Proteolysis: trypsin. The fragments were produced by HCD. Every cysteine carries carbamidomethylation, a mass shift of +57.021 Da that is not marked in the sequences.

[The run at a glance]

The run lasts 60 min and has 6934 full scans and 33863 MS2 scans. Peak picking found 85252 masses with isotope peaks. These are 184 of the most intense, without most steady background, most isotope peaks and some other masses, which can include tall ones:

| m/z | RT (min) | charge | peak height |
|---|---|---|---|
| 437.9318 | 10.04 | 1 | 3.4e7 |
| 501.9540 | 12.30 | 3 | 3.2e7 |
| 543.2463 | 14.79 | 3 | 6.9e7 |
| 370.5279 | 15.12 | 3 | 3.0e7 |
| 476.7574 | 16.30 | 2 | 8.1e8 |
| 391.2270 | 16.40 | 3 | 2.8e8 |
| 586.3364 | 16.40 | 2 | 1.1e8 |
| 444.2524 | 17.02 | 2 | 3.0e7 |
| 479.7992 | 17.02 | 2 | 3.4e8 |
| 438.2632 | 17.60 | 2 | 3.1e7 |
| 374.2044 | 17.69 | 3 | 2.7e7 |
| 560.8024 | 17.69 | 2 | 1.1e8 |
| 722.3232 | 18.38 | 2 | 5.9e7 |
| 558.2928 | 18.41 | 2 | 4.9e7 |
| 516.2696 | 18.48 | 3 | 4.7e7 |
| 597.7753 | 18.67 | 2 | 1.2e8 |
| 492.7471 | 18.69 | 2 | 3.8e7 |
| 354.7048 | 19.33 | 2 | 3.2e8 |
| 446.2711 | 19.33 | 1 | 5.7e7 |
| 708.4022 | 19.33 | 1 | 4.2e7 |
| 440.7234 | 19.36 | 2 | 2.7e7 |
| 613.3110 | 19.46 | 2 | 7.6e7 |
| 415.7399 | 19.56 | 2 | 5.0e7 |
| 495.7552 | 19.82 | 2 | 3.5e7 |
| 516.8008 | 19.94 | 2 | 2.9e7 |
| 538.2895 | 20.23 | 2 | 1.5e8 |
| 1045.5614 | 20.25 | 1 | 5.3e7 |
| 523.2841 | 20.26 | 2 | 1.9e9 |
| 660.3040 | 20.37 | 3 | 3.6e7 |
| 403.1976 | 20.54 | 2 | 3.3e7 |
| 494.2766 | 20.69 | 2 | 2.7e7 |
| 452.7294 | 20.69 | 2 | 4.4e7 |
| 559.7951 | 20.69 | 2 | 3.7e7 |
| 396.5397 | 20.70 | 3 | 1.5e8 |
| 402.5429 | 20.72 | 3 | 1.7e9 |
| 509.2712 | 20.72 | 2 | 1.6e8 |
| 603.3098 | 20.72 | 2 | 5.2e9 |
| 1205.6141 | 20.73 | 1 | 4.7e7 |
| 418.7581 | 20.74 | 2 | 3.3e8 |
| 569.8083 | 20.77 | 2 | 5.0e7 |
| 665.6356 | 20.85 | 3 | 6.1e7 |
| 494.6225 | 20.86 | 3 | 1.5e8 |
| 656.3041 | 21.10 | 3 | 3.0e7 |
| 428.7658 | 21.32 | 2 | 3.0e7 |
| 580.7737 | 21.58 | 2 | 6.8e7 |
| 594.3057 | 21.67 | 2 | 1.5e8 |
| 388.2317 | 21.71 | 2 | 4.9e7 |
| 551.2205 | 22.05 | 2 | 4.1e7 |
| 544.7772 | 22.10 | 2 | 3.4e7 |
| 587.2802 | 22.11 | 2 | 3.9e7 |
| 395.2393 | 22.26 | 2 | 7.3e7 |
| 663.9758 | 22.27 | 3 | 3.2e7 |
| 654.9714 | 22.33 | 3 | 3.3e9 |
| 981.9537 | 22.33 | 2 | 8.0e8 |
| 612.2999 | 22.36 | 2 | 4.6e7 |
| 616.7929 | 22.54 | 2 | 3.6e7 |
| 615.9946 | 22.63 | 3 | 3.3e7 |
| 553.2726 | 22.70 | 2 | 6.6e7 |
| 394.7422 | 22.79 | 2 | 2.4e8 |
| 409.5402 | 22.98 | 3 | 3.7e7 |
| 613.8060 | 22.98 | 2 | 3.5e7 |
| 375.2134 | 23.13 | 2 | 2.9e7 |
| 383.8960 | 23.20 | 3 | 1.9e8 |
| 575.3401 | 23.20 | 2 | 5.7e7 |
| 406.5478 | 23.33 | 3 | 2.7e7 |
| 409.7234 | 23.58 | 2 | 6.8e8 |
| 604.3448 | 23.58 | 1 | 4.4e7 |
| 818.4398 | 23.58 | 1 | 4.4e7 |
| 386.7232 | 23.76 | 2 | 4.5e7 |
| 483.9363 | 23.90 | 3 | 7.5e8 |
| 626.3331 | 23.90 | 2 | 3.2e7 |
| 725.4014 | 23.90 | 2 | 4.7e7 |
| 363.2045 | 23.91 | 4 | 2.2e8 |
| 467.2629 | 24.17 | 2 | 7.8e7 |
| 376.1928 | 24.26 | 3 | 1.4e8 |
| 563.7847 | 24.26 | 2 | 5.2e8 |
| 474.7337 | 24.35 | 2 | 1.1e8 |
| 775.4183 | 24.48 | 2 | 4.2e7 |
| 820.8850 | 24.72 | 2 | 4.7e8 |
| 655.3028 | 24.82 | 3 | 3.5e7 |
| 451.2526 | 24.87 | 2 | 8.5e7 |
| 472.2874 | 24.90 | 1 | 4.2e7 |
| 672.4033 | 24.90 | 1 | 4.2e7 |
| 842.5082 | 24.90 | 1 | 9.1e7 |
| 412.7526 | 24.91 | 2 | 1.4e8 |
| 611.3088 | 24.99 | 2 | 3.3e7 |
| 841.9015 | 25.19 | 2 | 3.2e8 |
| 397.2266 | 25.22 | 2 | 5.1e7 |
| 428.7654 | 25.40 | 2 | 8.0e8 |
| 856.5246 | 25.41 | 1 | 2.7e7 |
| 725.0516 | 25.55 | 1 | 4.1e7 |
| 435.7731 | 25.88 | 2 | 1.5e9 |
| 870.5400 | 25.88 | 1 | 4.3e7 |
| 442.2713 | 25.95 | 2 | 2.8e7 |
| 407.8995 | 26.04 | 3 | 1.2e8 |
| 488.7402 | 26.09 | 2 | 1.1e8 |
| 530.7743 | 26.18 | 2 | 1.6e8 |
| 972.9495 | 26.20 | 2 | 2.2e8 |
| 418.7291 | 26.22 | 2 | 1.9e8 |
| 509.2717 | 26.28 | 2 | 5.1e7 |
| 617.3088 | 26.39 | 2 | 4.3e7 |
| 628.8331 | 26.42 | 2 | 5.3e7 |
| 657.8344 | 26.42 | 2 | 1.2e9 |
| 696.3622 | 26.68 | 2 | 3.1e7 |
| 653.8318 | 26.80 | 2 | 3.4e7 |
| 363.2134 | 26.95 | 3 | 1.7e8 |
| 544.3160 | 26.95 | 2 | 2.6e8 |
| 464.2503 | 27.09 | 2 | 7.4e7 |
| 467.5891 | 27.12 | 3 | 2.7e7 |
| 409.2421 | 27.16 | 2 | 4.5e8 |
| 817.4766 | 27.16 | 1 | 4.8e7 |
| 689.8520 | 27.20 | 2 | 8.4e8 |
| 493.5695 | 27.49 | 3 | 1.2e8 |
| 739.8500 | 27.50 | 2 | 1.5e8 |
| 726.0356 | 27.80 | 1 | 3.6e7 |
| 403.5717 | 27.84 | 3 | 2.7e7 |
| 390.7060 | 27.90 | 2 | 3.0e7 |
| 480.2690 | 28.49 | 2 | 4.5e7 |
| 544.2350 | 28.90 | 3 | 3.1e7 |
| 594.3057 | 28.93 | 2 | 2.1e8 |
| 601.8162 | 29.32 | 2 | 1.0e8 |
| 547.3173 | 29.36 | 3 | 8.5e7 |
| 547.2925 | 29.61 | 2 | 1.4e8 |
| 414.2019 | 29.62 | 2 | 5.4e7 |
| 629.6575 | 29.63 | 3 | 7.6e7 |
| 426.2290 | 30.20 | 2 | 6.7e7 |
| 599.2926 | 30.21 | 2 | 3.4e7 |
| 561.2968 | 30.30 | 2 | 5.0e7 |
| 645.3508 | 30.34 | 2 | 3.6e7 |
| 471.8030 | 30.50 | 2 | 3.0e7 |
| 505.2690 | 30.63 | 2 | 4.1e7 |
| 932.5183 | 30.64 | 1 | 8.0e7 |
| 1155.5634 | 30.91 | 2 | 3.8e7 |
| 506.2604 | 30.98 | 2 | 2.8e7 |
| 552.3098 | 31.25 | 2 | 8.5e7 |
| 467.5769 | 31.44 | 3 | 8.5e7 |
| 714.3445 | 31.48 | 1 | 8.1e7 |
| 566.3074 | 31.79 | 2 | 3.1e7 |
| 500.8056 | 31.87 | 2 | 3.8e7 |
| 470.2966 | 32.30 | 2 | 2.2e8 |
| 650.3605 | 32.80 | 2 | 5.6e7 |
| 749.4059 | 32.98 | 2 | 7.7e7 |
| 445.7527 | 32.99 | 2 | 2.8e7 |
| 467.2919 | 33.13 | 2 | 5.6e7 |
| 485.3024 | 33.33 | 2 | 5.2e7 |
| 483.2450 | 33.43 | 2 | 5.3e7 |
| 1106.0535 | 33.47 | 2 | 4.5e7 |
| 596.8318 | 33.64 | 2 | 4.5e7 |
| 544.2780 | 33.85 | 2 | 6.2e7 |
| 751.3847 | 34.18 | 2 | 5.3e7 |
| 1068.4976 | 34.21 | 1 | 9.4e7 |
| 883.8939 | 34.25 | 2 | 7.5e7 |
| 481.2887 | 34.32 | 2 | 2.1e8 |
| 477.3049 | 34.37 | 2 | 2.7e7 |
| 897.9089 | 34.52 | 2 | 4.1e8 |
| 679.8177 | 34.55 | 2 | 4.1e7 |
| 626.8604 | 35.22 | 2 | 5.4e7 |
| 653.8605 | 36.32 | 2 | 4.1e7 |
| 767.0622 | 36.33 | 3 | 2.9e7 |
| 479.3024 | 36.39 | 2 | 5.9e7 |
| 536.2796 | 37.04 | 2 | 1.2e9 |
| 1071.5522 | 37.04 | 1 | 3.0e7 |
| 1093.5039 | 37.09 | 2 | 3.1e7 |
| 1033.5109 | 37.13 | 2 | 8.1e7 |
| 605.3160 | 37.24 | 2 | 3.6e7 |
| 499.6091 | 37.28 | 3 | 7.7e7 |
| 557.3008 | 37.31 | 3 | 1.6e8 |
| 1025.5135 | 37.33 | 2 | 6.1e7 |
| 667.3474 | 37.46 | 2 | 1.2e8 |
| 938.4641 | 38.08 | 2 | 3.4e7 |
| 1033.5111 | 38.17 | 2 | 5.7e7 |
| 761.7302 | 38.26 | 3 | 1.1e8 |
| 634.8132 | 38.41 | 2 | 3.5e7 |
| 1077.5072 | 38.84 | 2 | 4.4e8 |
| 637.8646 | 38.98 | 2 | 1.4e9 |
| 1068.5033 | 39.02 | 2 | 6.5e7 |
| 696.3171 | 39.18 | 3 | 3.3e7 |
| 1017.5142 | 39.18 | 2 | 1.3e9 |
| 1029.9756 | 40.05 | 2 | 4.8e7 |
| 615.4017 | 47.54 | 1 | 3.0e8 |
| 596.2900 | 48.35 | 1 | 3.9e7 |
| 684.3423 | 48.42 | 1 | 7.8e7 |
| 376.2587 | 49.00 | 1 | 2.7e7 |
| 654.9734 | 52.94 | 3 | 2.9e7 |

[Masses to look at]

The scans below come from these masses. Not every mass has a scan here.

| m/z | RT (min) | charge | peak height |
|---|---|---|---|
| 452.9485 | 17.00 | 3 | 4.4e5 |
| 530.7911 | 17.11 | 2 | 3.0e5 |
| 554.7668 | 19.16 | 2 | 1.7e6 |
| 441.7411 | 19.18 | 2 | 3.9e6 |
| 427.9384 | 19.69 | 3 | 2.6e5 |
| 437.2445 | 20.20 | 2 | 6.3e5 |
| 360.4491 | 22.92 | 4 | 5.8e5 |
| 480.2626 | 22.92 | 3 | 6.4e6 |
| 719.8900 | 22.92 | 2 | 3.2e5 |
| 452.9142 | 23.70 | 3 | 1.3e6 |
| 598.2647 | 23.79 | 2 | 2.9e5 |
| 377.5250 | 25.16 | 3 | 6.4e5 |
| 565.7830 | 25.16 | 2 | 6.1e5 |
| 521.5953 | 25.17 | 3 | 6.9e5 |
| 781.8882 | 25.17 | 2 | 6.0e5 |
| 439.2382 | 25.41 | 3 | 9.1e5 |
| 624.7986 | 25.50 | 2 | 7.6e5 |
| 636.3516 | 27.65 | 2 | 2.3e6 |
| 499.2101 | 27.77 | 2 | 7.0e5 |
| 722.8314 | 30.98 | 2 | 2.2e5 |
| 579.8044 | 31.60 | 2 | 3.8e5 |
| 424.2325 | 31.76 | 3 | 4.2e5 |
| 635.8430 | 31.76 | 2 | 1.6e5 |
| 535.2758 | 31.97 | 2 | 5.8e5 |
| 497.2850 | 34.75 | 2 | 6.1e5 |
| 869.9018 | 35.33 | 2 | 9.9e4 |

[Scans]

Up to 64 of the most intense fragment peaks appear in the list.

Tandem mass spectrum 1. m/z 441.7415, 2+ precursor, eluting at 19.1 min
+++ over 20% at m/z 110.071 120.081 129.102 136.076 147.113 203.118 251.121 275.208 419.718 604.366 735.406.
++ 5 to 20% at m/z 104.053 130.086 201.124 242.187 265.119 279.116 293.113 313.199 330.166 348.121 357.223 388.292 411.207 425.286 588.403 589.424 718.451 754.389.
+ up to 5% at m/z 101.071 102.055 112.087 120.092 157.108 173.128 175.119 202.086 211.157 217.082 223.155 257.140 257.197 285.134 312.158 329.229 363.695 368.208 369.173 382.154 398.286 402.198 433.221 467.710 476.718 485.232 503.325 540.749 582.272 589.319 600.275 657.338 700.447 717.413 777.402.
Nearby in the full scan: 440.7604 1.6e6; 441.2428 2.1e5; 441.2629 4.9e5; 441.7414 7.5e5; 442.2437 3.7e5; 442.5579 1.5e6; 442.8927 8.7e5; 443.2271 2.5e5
Match: FMTDIKK - 99%
Annotated peaks:
m/z 147.113: y1 +K
m/z 275.208: y2 +K
m/z 388.292: y3 +I
m/z 604.366: y5 +TD
m/z 735.406: y6 +M
m/z 368.208: y6^2+
m/z 279.116: b2 +FM
m/z 129.102: y1-18
m/z 130.086: y1-17
m/z 257.197: y2-18
m/z 251.121: a2
m/z 330.166: internal TDI
m/z 348.121: internal MTD
m/z 104.053: imm(M)
m/z 120.081: imm(F)

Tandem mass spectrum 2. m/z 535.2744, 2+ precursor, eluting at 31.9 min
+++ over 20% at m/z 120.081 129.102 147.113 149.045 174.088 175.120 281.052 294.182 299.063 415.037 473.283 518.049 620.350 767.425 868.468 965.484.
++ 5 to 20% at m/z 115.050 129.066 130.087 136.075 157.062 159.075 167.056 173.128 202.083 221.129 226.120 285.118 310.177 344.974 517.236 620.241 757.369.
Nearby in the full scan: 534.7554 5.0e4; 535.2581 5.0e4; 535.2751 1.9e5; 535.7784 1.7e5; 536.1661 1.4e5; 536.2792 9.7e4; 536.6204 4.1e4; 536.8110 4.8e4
Match: NSTFFNAIR - 99%
Annotated peaks:
m/z 175.120: y1 +R
m/z 473.283: y4 +NAI
m/z 620.350: y5 +F
m/z 767.425: y6 +F
m/z 868.468: y7 +T
m/z 202.083: b2 +NS
m/z 285.118: b3-18
m/z 174.088: a2
m/z 120.081: imm(F)

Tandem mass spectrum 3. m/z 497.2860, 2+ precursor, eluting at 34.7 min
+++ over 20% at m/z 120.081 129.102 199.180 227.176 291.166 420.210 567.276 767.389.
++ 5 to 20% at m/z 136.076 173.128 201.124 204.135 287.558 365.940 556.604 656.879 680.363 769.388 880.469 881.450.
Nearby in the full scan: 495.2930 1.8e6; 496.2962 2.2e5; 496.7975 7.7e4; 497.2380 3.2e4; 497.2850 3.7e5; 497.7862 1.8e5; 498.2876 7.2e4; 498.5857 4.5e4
Match: ILSLFESGK - 99%
Annotated peaks:
m/z 204.135: y2 +GK
m/z 291.166: y3 +S
m/z 420.210: y4 +E
m/z 567.276: y5 +F
m/z 680.363: y6 +L
m/z 767.389: y7 +S
m/z 880.469: y8 +L
m/z 227.176: b2 +IL
m/z 129.102: y1-18
m/z 199.180: a2
m/z 173.128: internal LS-28
m/z 201.124: internal LS
m/z 120.081: imm(F)

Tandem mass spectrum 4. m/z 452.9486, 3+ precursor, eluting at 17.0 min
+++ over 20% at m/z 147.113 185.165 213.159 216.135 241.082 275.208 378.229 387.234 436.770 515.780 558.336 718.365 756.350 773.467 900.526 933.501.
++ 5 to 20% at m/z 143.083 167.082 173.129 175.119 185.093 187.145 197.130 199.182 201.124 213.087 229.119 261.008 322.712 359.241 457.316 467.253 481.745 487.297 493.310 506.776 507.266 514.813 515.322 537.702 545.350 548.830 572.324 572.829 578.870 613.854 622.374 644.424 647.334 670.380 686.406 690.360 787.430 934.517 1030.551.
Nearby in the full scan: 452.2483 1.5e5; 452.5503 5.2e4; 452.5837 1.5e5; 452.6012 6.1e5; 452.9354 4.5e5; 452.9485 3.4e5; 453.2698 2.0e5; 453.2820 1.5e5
Match: ISKKLTQAQLAR - 99%
Annotated peaks:
m/z 175.119: y1 +R
m/z 359.241: y3 +LA
m/z 487.297: y4 +Q
m/z 558.336: y5 +A
m/z 686.406: y6 +Q
m/z 787.430: y7 +T
m/z 900.526: y8 +L
m/z 514.813: y9^2+ +K
m/z 578.870: y10^2+ +K
m/z 622.374: y11^2+ +S
m/z 201.124: b2 +IS
m/z 457.316: b4 +KK
m/z 613.854: y11-17^2+
m/z 173.129: a2

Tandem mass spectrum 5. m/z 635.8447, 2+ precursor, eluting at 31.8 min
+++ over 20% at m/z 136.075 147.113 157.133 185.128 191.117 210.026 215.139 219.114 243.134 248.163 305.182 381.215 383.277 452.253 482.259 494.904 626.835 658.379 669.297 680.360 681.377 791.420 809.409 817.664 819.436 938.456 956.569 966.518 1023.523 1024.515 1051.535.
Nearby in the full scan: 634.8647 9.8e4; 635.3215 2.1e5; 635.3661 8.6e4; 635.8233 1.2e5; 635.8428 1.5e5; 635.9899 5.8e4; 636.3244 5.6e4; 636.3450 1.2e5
Match: ASYRDLLFGTK - 90%
Annotated peaks:
m/z 147.113: y1 +K
m/z 248.163: y2 +T
m/z 305.182: y3 +G
m/z 452.253: y4 +F
m/z 819.436: b7
m/z 966.518: b8 +F
m/z 1023.523: b9 +G
m/z 626.835: precursor-18^2+
m/z 136.075: imm(Y)

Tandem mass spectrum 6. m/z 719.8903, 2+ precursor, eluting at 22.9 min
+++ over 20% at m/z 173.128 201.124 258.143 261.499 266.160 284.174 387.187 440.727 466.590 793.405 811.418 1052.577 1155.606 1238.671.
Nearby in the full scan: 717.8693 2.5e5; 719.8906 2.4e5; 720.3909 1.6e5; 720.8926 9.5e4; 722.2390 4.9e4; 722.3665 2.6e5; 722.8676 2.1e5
Match: TVGEIKPALMDHK - 90%
Annotated peaks:
m/z 284.174: y2 +HK
m/z 811.418: y7
m/z 1052.577: y9 +IK
m/z 1238.671: y11 +GE
m/z 201.124: b2 +TV
m/z 258.143: b3 +G
m/z 387.187: b4 +E
m/z 1155.606: b11
m/z 266.160: y2-18
m/z 793.405: y7-18
m/z 173.128: a2

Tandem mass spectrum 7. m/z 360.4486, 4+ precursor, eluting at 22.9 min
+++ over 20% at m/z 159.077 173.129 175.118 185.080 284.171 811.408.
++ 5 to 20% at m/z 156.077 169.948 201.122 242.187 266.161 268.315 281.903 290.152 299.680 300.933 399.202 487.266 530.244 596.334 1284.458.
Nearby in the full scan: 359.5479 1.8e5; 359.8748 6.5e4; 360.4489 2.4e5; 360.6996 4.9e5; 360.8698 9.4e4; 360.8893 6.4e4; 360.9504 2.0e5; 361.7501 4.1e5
Same neutral mass as scan 6, at another charge and at about the same time. The peaks in common include that scan's b2, y2 and y7.
Match: TVGEIKPALMDHK - 90%
Annotated peaks:
m/z 284.171: y2 +HK
m/z 399.202: y3 +D
m/z 530.244: y4 +M
m/z 811.408: y7 +PAL
m/z 201.122: b2 +TV
m/z 266.161: y2-18
m/z 173.129: a2
m/z 242.187: internal IK

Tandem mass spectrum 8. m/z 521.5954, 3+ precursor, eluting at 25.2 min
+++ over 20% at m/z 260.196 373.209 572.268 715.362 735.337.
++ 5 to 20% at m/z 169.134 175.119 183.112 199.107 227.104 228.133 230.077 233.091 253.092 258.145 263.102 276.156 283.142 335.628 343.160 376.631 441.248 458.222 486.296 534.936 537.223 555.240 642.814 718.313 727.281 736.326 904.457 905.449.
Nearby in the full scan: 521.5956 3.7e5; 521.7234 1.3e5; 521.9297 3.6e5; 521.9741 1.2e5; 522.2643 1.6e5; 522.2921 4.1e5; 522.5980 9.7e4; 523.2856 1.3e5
Match: KAEENYLNDIPEK - 99%
Annotated peaks:
m/z 276.156: y2 +EK
m/z 373.209: y3 +P
m/z 486.296: y4 +I
m/z 715.362: y6 +ND
m/z 458.222: b4
m/z 572.268: b5 +N
m/z 735.337: b6 +Y
m/z 258.145: y2-18
m/z 183.112: b2-17
m/z 555.240: b5-17
m/z 718.313: b6-17
m/z 199.107: internal PE-28
m/z 227.104: internal PE
m/z 228.133: internal LN
m/z 230.077: internal ND
m/z 343.160: internal LND

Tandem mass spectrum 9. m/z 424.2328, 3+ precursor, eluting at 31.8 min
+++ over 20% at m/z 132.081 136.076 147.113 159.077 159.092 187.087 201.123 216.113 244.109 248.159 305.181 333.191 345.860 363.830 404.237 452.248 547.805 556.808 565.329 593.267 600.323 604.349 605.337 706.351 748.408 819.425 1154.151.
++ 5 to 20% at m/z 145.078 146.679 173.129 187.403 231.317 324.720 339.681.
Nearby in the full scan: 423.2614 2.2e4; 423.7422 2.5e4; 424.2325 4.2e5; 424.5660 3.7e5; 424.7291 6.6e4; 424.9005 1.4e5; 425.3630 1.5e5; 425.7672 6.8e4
Same neutral mass as scan 5, at another charge and at about the same time. Recurring here: scan 5's b7, y1, y2, y3 and y4.
Match: ASYRDLLFGTK - 99%
Annotated peaks:
m/z 147.113: y1 +K
m/z 248.159: y2 +T
m/z 305.181: y3 +G
m/z 452.248: y4 +F
m/z 565.329: y5 +L
m/z 556.808: y9^2+
m/z 600.323: y10^2+ +S
m/z 159.077: b2 +AS
m/z 593.267: b5 +YRD
m/z 706.351: b6 +L
m/z 819.425: b7 +L
m/z 547.805: y9-18^2+
m/z 136.076: imm(Y)

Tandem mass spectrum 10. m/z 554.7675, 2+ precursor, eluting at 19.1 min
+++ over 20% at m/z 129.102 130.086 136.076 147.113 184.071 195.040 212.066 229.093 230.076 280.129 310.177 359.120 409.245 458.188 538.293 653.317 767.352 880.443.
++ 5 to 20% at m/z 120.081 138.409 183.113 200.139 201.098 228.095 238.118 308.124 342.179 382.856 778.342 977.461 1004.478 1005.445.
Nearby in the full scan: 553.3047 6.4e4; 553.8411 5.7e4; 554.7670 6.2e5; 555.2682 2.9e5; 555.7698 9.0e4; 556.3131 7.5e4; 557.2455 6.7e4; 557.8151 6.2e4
Match: NNINDEVYK - 99%
Annotated peaks:
m/z 147.113: y1 +K
m/z 310.177: y2 +Y
m/z 409.245: y3 +V
m/z 538.293: y4 +E
m/z 653.317: y5 +D
m/z 767.352: y6 +N
m/z 880.443: y7 +I
m/z 229.093: b2 +NN
m/z 342.179: b3 +I
m/z 129.102: y1-18
m/z 130.086: y1-17
m/z 977.461: y8-17
m/z 212.066: b2-17
m/z 201.098: a2
m/z 230.076: internal ND
m/z 359.120: internal NDE
m/z 458.188: internal NDEV
m/z 136.076: imm(Y)

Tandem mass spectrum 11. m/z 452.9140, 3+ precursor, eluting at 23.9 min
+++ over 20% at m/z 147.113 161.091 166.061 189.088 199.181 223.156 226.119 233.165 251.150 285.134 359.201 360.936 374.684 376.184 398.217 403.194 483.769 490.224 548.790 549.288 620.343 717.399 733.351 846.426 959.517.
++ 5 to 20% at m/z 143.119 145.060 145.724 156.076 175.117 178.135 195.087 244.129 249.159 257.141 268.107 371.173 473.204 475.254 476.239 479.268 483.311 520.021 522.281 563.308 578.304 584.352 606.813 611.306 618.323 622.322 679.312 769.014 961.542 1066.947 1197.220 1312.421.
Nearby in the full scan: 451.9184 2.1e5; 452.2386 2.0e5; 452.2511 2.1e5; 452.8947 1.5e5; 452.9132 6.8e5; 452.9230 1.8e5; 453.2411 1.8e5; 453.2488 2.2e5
Match: LFHLIDKNNDK - 99%
Annotated peaks:
m/z 147.113: y1 +K
m/z 376.184: y3 +ND
m/z 490.224: y4 +N
m/z 618.323: y5 +K
m/z 733.351: y6 +D
m/z 846.426: y7 +I
m/z 959.517: y8 +L
m/z 548.790: y9^2+ +H
m/z 622.322: y10^2+ +F
m/z 398.217: b3 +LFH
m/z 244.129: y2-18
m/z 473.204: y4-17
m/z 233.165: a2
m/z 549.288: y9^2+ iso1

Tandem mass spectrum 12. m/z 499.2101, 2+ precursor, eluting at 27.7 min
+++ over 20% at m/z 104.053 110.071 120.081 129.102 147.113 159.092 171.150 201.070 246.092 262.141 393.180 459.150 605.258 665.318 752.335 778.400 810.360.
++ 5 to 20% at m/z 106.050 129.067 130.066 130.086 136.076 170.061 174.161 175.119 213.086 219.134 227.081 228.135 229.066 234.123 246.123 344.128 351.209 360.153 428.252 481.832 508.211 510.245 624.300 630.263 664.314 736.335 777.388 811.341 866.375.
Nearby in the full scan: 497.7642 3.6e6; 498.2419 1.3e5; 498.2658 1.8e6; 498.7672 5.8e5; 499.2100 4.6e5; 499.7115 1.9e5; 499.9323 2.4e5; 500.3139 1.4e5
Match: MNFPDMDK - 99%
Annotated peaks:
m/z 147.113: y1 +K
m/z 262.141: y2 +D
m/z 393.180: y3 +M
m/z 508.211: y4 +D
m/z 605.258: y5 +P
m/z 752.335: y6 +F
m/z 866.375: y7 +N
m/z 246.092: b2 +MN
m/z 129.102: y1-18
m/z 130.086: y1-17
m/z 229.066: b2-17
m/z 213.086: internal PD
m/z 344.128: internal PDM
m/z 104.053: imm(M)
m/z 120.081: imm(F)

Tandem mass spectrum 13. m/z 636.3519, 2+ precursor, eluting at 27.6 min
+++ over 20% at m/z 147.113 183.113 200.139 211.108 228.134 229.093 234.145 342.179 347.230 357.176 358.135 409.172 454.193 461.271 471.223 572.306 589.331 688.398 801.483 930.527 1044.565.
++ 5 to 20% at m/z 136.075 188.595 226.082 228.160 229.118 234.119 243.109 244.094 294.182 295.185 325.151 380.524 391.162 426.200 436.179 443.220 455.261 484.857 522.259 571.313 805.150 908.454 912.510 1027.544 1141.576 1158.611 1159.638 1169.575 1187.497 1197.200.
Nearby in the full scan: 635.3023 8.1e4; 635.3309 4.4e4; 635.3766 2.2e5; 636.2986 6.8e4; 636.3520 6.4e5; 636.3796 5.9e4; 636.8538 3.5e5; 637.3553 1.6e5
Match: INNELVQNLSK - 99%
Annotated peaks:
m/z 147.113: y1 +K
m/z 234.145: y2 +S
m/z 347.230: y3 +L
m/z 461.271: y4 +N
m/z 589.331: y5 +Q
m/z 688.398: y6 +V
m/z 801.483: y7 +L
m/z 930.527: y8 +E
m/z 1044.565: y9 +N
m/z 1158.611: y10 +N
m/z 228.134: b2 +IN
m/z 342.179: b3 +N
m/z 471.223: b4 +E
m/z 571.313: y5-18
m/z 572.306: y5-17
m/z 912.510: y8-18
m/z 1027.544: y9-17
m/z 1141.576: y10-17
m/z 211.108: b2-17
m/z 325.151: b3-17
m/z 454.193: b4-17
m/z 908.454: b8-17
m/z 200.139: a2
m/z 226.082: internal NE-18
m/z 229.093: internal NN
m/z 243.109: internal QN
m/z 244.094: internal NE
m/z 357.176: internal NEL
m/z 358.135: internal NNE
m/z 455.261: internal LVQN

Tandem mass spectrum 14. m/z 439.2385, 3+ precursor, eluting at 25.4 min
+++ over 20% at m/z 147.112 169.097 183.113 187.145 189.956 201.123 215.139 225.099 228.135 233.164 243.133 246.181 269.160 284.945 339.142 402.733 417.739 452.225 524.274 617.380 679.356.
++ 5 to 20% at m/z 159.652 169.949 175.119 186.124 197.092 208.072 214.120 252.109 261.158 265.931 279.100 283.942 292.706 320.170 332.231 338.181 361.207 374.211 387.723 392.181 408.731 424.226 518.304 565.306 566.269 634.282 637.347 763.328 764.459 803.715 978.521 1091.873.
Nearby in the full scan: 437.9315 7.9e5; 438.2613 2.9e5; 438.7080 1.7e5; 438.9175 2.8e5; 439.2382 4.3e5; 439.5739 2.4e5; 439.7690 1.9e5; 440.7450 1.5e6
Match: ISHNINIYDVK - 99%
Annotated peaks:
m/z 147.112: y1 +K
m/z 246.181: y2 +V
m/z 361.207: y3 +D
m/z 524.274: y4 +Y
m/z 637.347: y5 +I
m/z 978.521: y8 +NIN
m/z 201.123: b2 +IS
m/z 338.181: b3 +H
m/z 452.225: b4 +N
m/z 565.306: b5 +I
m/z 679.356: b6 +N
m/z 424.226: y7-17^2+
m/z 183.113: b2-18
m/z 320.170: b3-18
m/z 339.142: internal SHN
m/z 392.181: internal IYD

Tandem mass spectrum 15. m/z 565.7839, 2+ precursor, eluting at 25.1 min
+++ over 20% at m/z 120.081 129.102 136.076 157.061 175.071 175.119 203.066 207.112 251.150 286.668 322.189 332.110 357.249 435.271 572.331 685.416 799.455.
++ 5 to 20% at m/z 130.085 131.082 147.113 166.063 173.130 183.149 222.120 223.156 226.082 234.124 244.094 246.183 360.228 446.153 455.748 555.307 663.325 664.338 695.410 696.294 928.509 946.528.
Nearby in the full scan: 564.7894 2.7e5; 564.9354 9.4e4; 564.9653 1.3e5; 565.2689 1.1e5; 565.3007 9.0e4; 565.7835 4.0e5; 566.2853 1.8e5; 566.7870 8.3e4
Match: SDENIHIFR - 99%
Annotated peaks:
m/z 175.119: y1 +R
m/z 322.189: y2 +F
m/z 435.271: y3 +I
m/z 572.331: y4 +H
m/z 286.668: y4^2+
m/z 685.416: y5 +I
m/z 799.455: y6 +N
m/z 928.509: y7 +E
m/z 203.066: b2 +SD
m/z 332.110: b3 +E
m/z 446.153: b4 +N
m/z 696.294: b6 +IH
m/z 555.307: y4-17
m/z 455.748: y7-18^2+
m/z 175.071: a2
m/z 223.156: internal IH-28
m/z 226.082: internal EN-18
m/z 244.094: internal EN
m/z 251.150: internal IH
m/z 120.081: imm(F)

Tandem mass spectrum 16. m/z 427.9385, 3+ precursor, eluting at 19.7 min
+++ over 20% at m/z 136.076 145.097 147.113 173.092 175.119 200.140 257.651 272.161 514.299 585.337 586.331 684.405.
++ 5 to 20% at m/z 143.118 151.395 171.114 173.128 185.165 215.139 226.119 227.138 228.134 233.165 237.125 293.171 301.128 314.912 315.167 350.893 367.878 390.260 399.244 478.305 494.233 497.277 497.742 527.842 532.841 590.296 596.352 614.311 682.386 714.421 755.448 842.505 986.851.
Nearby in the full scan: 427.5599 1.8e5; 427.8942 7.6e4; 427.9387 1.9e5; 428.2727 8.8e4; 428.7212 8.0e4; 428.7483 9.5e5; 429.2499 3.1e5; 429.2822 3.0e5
Match: NIVIKKPSNIR - 99%
Annotated peaks:
m/z 175.119: y1 +R
m/z 586.331: y5
m/z 714.421: y6 +K
m/z 478.305: y8^2+ +IK
m/z 527.842: y9^2+ +V
m/z 228.134: b2 +NI
m/z 200.140: a2
Looks chimeric with: TAVAPIER (2+, m/z 428.75): b2 173.092, b3 272.161, y4 514.299, y5 585.337, y6 684.405

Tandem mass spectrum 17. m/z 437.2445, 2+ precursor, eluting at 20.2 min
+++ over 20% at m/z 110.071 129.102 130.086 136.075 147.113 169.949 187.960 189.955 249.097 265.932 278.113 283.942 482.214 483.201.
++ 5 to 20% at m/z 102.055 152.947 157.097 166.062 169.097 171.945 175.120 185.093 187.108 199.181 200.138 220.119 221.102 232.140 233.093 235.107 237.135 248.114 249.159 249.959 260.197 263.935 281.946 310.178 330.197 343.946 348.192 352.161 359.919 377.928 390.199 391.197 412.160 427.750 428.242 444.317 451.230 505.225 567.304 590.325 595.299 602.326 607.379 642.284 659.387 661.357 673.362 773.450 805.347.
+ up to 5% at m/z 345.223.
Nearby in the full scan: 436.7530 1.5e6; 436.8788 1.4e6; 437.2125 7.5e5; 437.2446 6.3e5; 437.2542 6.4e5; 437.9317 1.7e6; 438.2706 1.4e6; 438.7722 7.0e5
Match: DVHVIYK - 98%
Annotated peaks:
m/z 147.113: y1 +K
m/z 310.178: y2 +Y
m/z 659.387: y5 +HVI
m/z 330.197: y5^2+
m/z 352.161: b3 +DVH
m/z 451.230: b4 +V
m/z 129.102: y1-18
m/z 130.086: y1-17
m/z 187.108: a2
m/z 428.242: precursor-18^2+
m/z 110.071: imm(H)
m/z 136.075: imm(Y)
Looks chimeric with: IYNIYHDNEK (3+, m/z 436.88): y3 390.199, b3 391.197, y4 505.225, y5 642.284, y6 805.347

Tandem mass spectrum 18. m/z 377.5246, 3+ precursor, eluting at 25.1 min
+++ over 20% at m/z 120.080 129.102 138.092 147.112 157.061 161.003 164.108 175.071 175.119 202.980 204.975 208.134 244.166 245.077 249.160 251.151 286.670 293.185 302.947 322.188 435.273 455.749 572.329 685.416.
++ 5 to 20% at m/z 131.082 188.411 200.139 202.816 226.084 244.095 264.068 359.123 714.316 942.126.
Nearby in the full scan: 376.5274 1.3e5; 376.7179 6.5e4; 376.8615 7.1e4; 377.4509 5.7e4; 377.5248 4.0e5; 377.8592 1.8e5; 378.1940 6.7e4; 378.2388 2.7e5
Same neutral mass as scan 15, at another charge and at about the same time. Shared peaks include scan 15's y1, y2, y3, y4, y4^2+ and y5.
Match: SDENIHIFR - 99%
Annotated peaks:
m/z 175.119: y1 +R
m/z 322.188: y2 +F
m/z 435.273: y3 +I
m/z 572.329: y4 +H
m/z 286.670: y4^2+
m/z 685.416: y5 +I
m/z 455.749: y7-18^2+
m/z 175.071: a2
m/z 359.123: internal DEN
m/z 120.080: imm(F)

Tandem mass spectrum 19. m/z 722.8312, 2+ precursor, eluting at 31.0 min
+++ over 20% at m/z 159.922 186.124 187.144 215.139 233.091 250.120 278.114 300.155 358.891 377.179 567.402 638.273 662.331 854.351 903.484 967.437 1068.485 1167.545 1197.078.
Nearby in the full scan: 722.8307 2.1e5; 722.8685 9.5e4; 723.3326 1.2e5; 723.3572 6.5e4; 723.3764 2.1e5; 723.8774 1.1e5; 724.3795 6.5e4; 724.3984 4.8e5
Match: NYVTITDSMMNR - 90%
Annotated peaks:
m/z 638.273: y5
m/z 854.351: y7 +TD
m/z 967.437: y8 +I
m/z 1068.485: y9 +T
m/z 1167.545: y10 +V
m/z 278.114: b2 +NY
m/z 377.179: b3 +V
m/z 250.120: a2
m/z 187.144: internal TI-28
m/z 215.139: internal TI

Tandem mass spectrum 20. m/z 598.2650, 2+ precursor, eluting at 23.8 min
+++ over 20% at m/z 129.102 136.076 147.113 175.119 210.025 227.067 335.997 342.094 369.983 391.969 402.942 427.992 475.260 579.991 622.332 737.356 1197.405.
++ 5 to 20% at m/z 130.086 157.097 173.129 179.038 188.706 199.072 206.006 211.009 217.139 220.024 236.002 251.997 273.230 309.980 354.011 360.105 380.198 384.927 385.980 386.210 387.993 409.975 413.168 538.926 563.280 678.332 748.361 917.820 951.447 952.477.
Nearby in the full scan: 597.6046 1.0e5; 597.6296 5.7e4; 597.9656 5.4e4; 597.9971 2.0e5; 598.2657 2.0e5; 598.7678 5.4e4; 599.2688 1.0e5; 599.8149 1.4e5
Match: EDDVDFSNVR - 99%
Annotated peaks:
m/z 175.119: y1 +R
m/z 475.260: y4 +SNV
m/z 622.332: y5 +F
m/z 737.356: y6 +D
m/z 951.447: y8 +DV
m/z 360.105: b3 +EDD
m/z 227.067: b2-18
m/z 342.094: b3-18

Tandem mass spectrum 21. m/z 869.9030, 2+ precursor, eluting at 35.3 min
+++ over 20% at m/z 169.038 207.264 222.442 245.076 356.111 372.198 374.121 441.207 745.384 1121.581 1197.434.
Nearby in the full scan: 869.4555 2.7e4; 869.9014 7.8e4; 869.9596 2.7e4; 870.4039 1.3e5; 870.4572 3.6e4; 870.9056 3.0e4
Match: EDEIMNYVNEIQNK - 75%
Annotated peaks:
m/z 745.384: y6
m/z 1121.581: y9 +NYV
m/z 245.076: b2 +ED
m/z 374.121: b3 +E
m/z 356.111: b3-18

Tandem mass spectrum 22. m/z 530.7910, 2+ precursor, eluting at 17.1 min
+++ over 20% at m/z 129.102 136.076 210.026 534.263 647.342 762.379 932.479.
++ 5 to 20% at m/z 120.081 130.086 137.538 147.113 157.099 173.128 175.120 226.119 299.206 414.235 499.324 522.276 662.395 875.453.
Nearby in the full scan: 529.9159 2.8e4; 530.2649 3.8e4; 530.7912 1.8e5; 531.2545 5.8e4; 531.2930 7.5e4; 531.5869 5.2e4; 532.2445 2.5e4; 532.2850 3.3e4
Match: KGIDINSGTR - 99%
Annotated peaks:
m/z 175.120: y1 +R
m/z 534.263: y5
m/z 647.342: y6 +I
m/z 762.379: y7 +D
m/z 875.453: y8 +I
m/z 932.479: y9 +G
m/z 299.206: b3 +KGI
m/z 414.235: b4 +D
m/z 522.276: precursor-17^2+

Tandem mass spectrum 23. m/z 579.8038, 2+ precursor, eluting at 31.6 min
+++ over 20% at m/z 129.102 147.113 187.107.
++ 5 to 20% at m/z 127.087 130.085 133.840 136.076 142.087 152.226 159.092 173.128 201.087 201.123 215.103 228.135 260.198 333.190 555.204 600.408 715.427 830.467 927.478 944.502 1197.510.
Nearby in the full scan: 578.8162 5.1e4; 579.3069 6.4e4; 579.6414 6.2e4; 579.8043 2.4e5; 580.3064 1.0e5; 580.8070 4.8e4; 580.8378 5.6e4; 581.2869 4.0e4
Match: DVNDDINILK - 99%
Annotated peaks:
m/z 147.113: y1 +K
m/z 260.198: y2 +L
m/z 600.408: y5 +INI
m/z 715.427: y6 +D
m/z 830.467: y7 +D
m/z 944.502: y8 +N
m/z 215.103: b2 +DV
m/z 129.102: y1-18
m/z 130.085: y1-17
m/z 927.478: y8-17
m/z 187.107: a2
m/z 228.135: internal IN

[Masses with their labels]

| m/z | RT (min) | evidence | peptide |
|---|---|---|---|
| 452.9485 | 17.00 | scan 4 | ISKKLTQAQLAR |
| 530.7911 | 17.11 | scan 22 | KGIDINSGTR |
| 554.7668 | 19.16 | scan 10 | NNINDEVYK |
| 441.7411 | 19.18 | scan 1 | FMTDIKK |
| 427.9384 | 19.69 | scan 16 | NIVIKKPSNIR |
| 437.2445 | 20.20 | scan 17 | DVHVIYK |
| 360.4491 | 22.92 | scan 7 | TVGEIKPALMDHK |
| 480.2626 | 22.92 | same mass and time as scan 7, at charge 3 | TVGEIKPALMDHK |
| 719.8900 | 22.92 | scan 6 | TVGEIKPALMDHK |
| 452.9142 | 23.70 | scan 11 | LFHLIDKNNDK |
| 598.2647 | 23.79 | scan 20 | EDDVDFSNVR |
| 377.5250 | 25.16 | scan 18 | SDENIHIFR |
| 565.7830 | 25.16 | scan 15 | SDENIHIFR |
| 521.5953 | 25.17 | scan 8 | KAEENYLNDIPEK |
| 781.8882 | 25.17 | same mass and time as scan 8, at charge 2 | KAEENYLNDIPEK |
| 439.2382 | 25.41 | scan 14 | ISHNINIYDVK |
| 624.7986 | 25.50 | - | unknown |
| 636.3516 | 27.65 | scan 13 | INNELVQNLSK |
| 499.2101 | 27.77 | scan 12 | MNFPDMDK |
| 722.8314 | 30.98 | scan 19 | NYVTITDSMMNR |
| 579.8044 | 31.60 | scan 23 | DVNDDINILK |
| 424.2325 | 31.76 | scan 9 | ASYRDLLFGTK |
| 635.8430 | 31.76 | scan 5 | ASYRDLLFGTK |
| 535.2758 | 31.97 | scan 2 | NSTFFNAIR |
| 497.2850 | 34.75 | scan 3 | ILSLFESGK |
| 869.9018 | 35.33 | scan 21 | EDEIMNYVNEIQNK (uncertain) |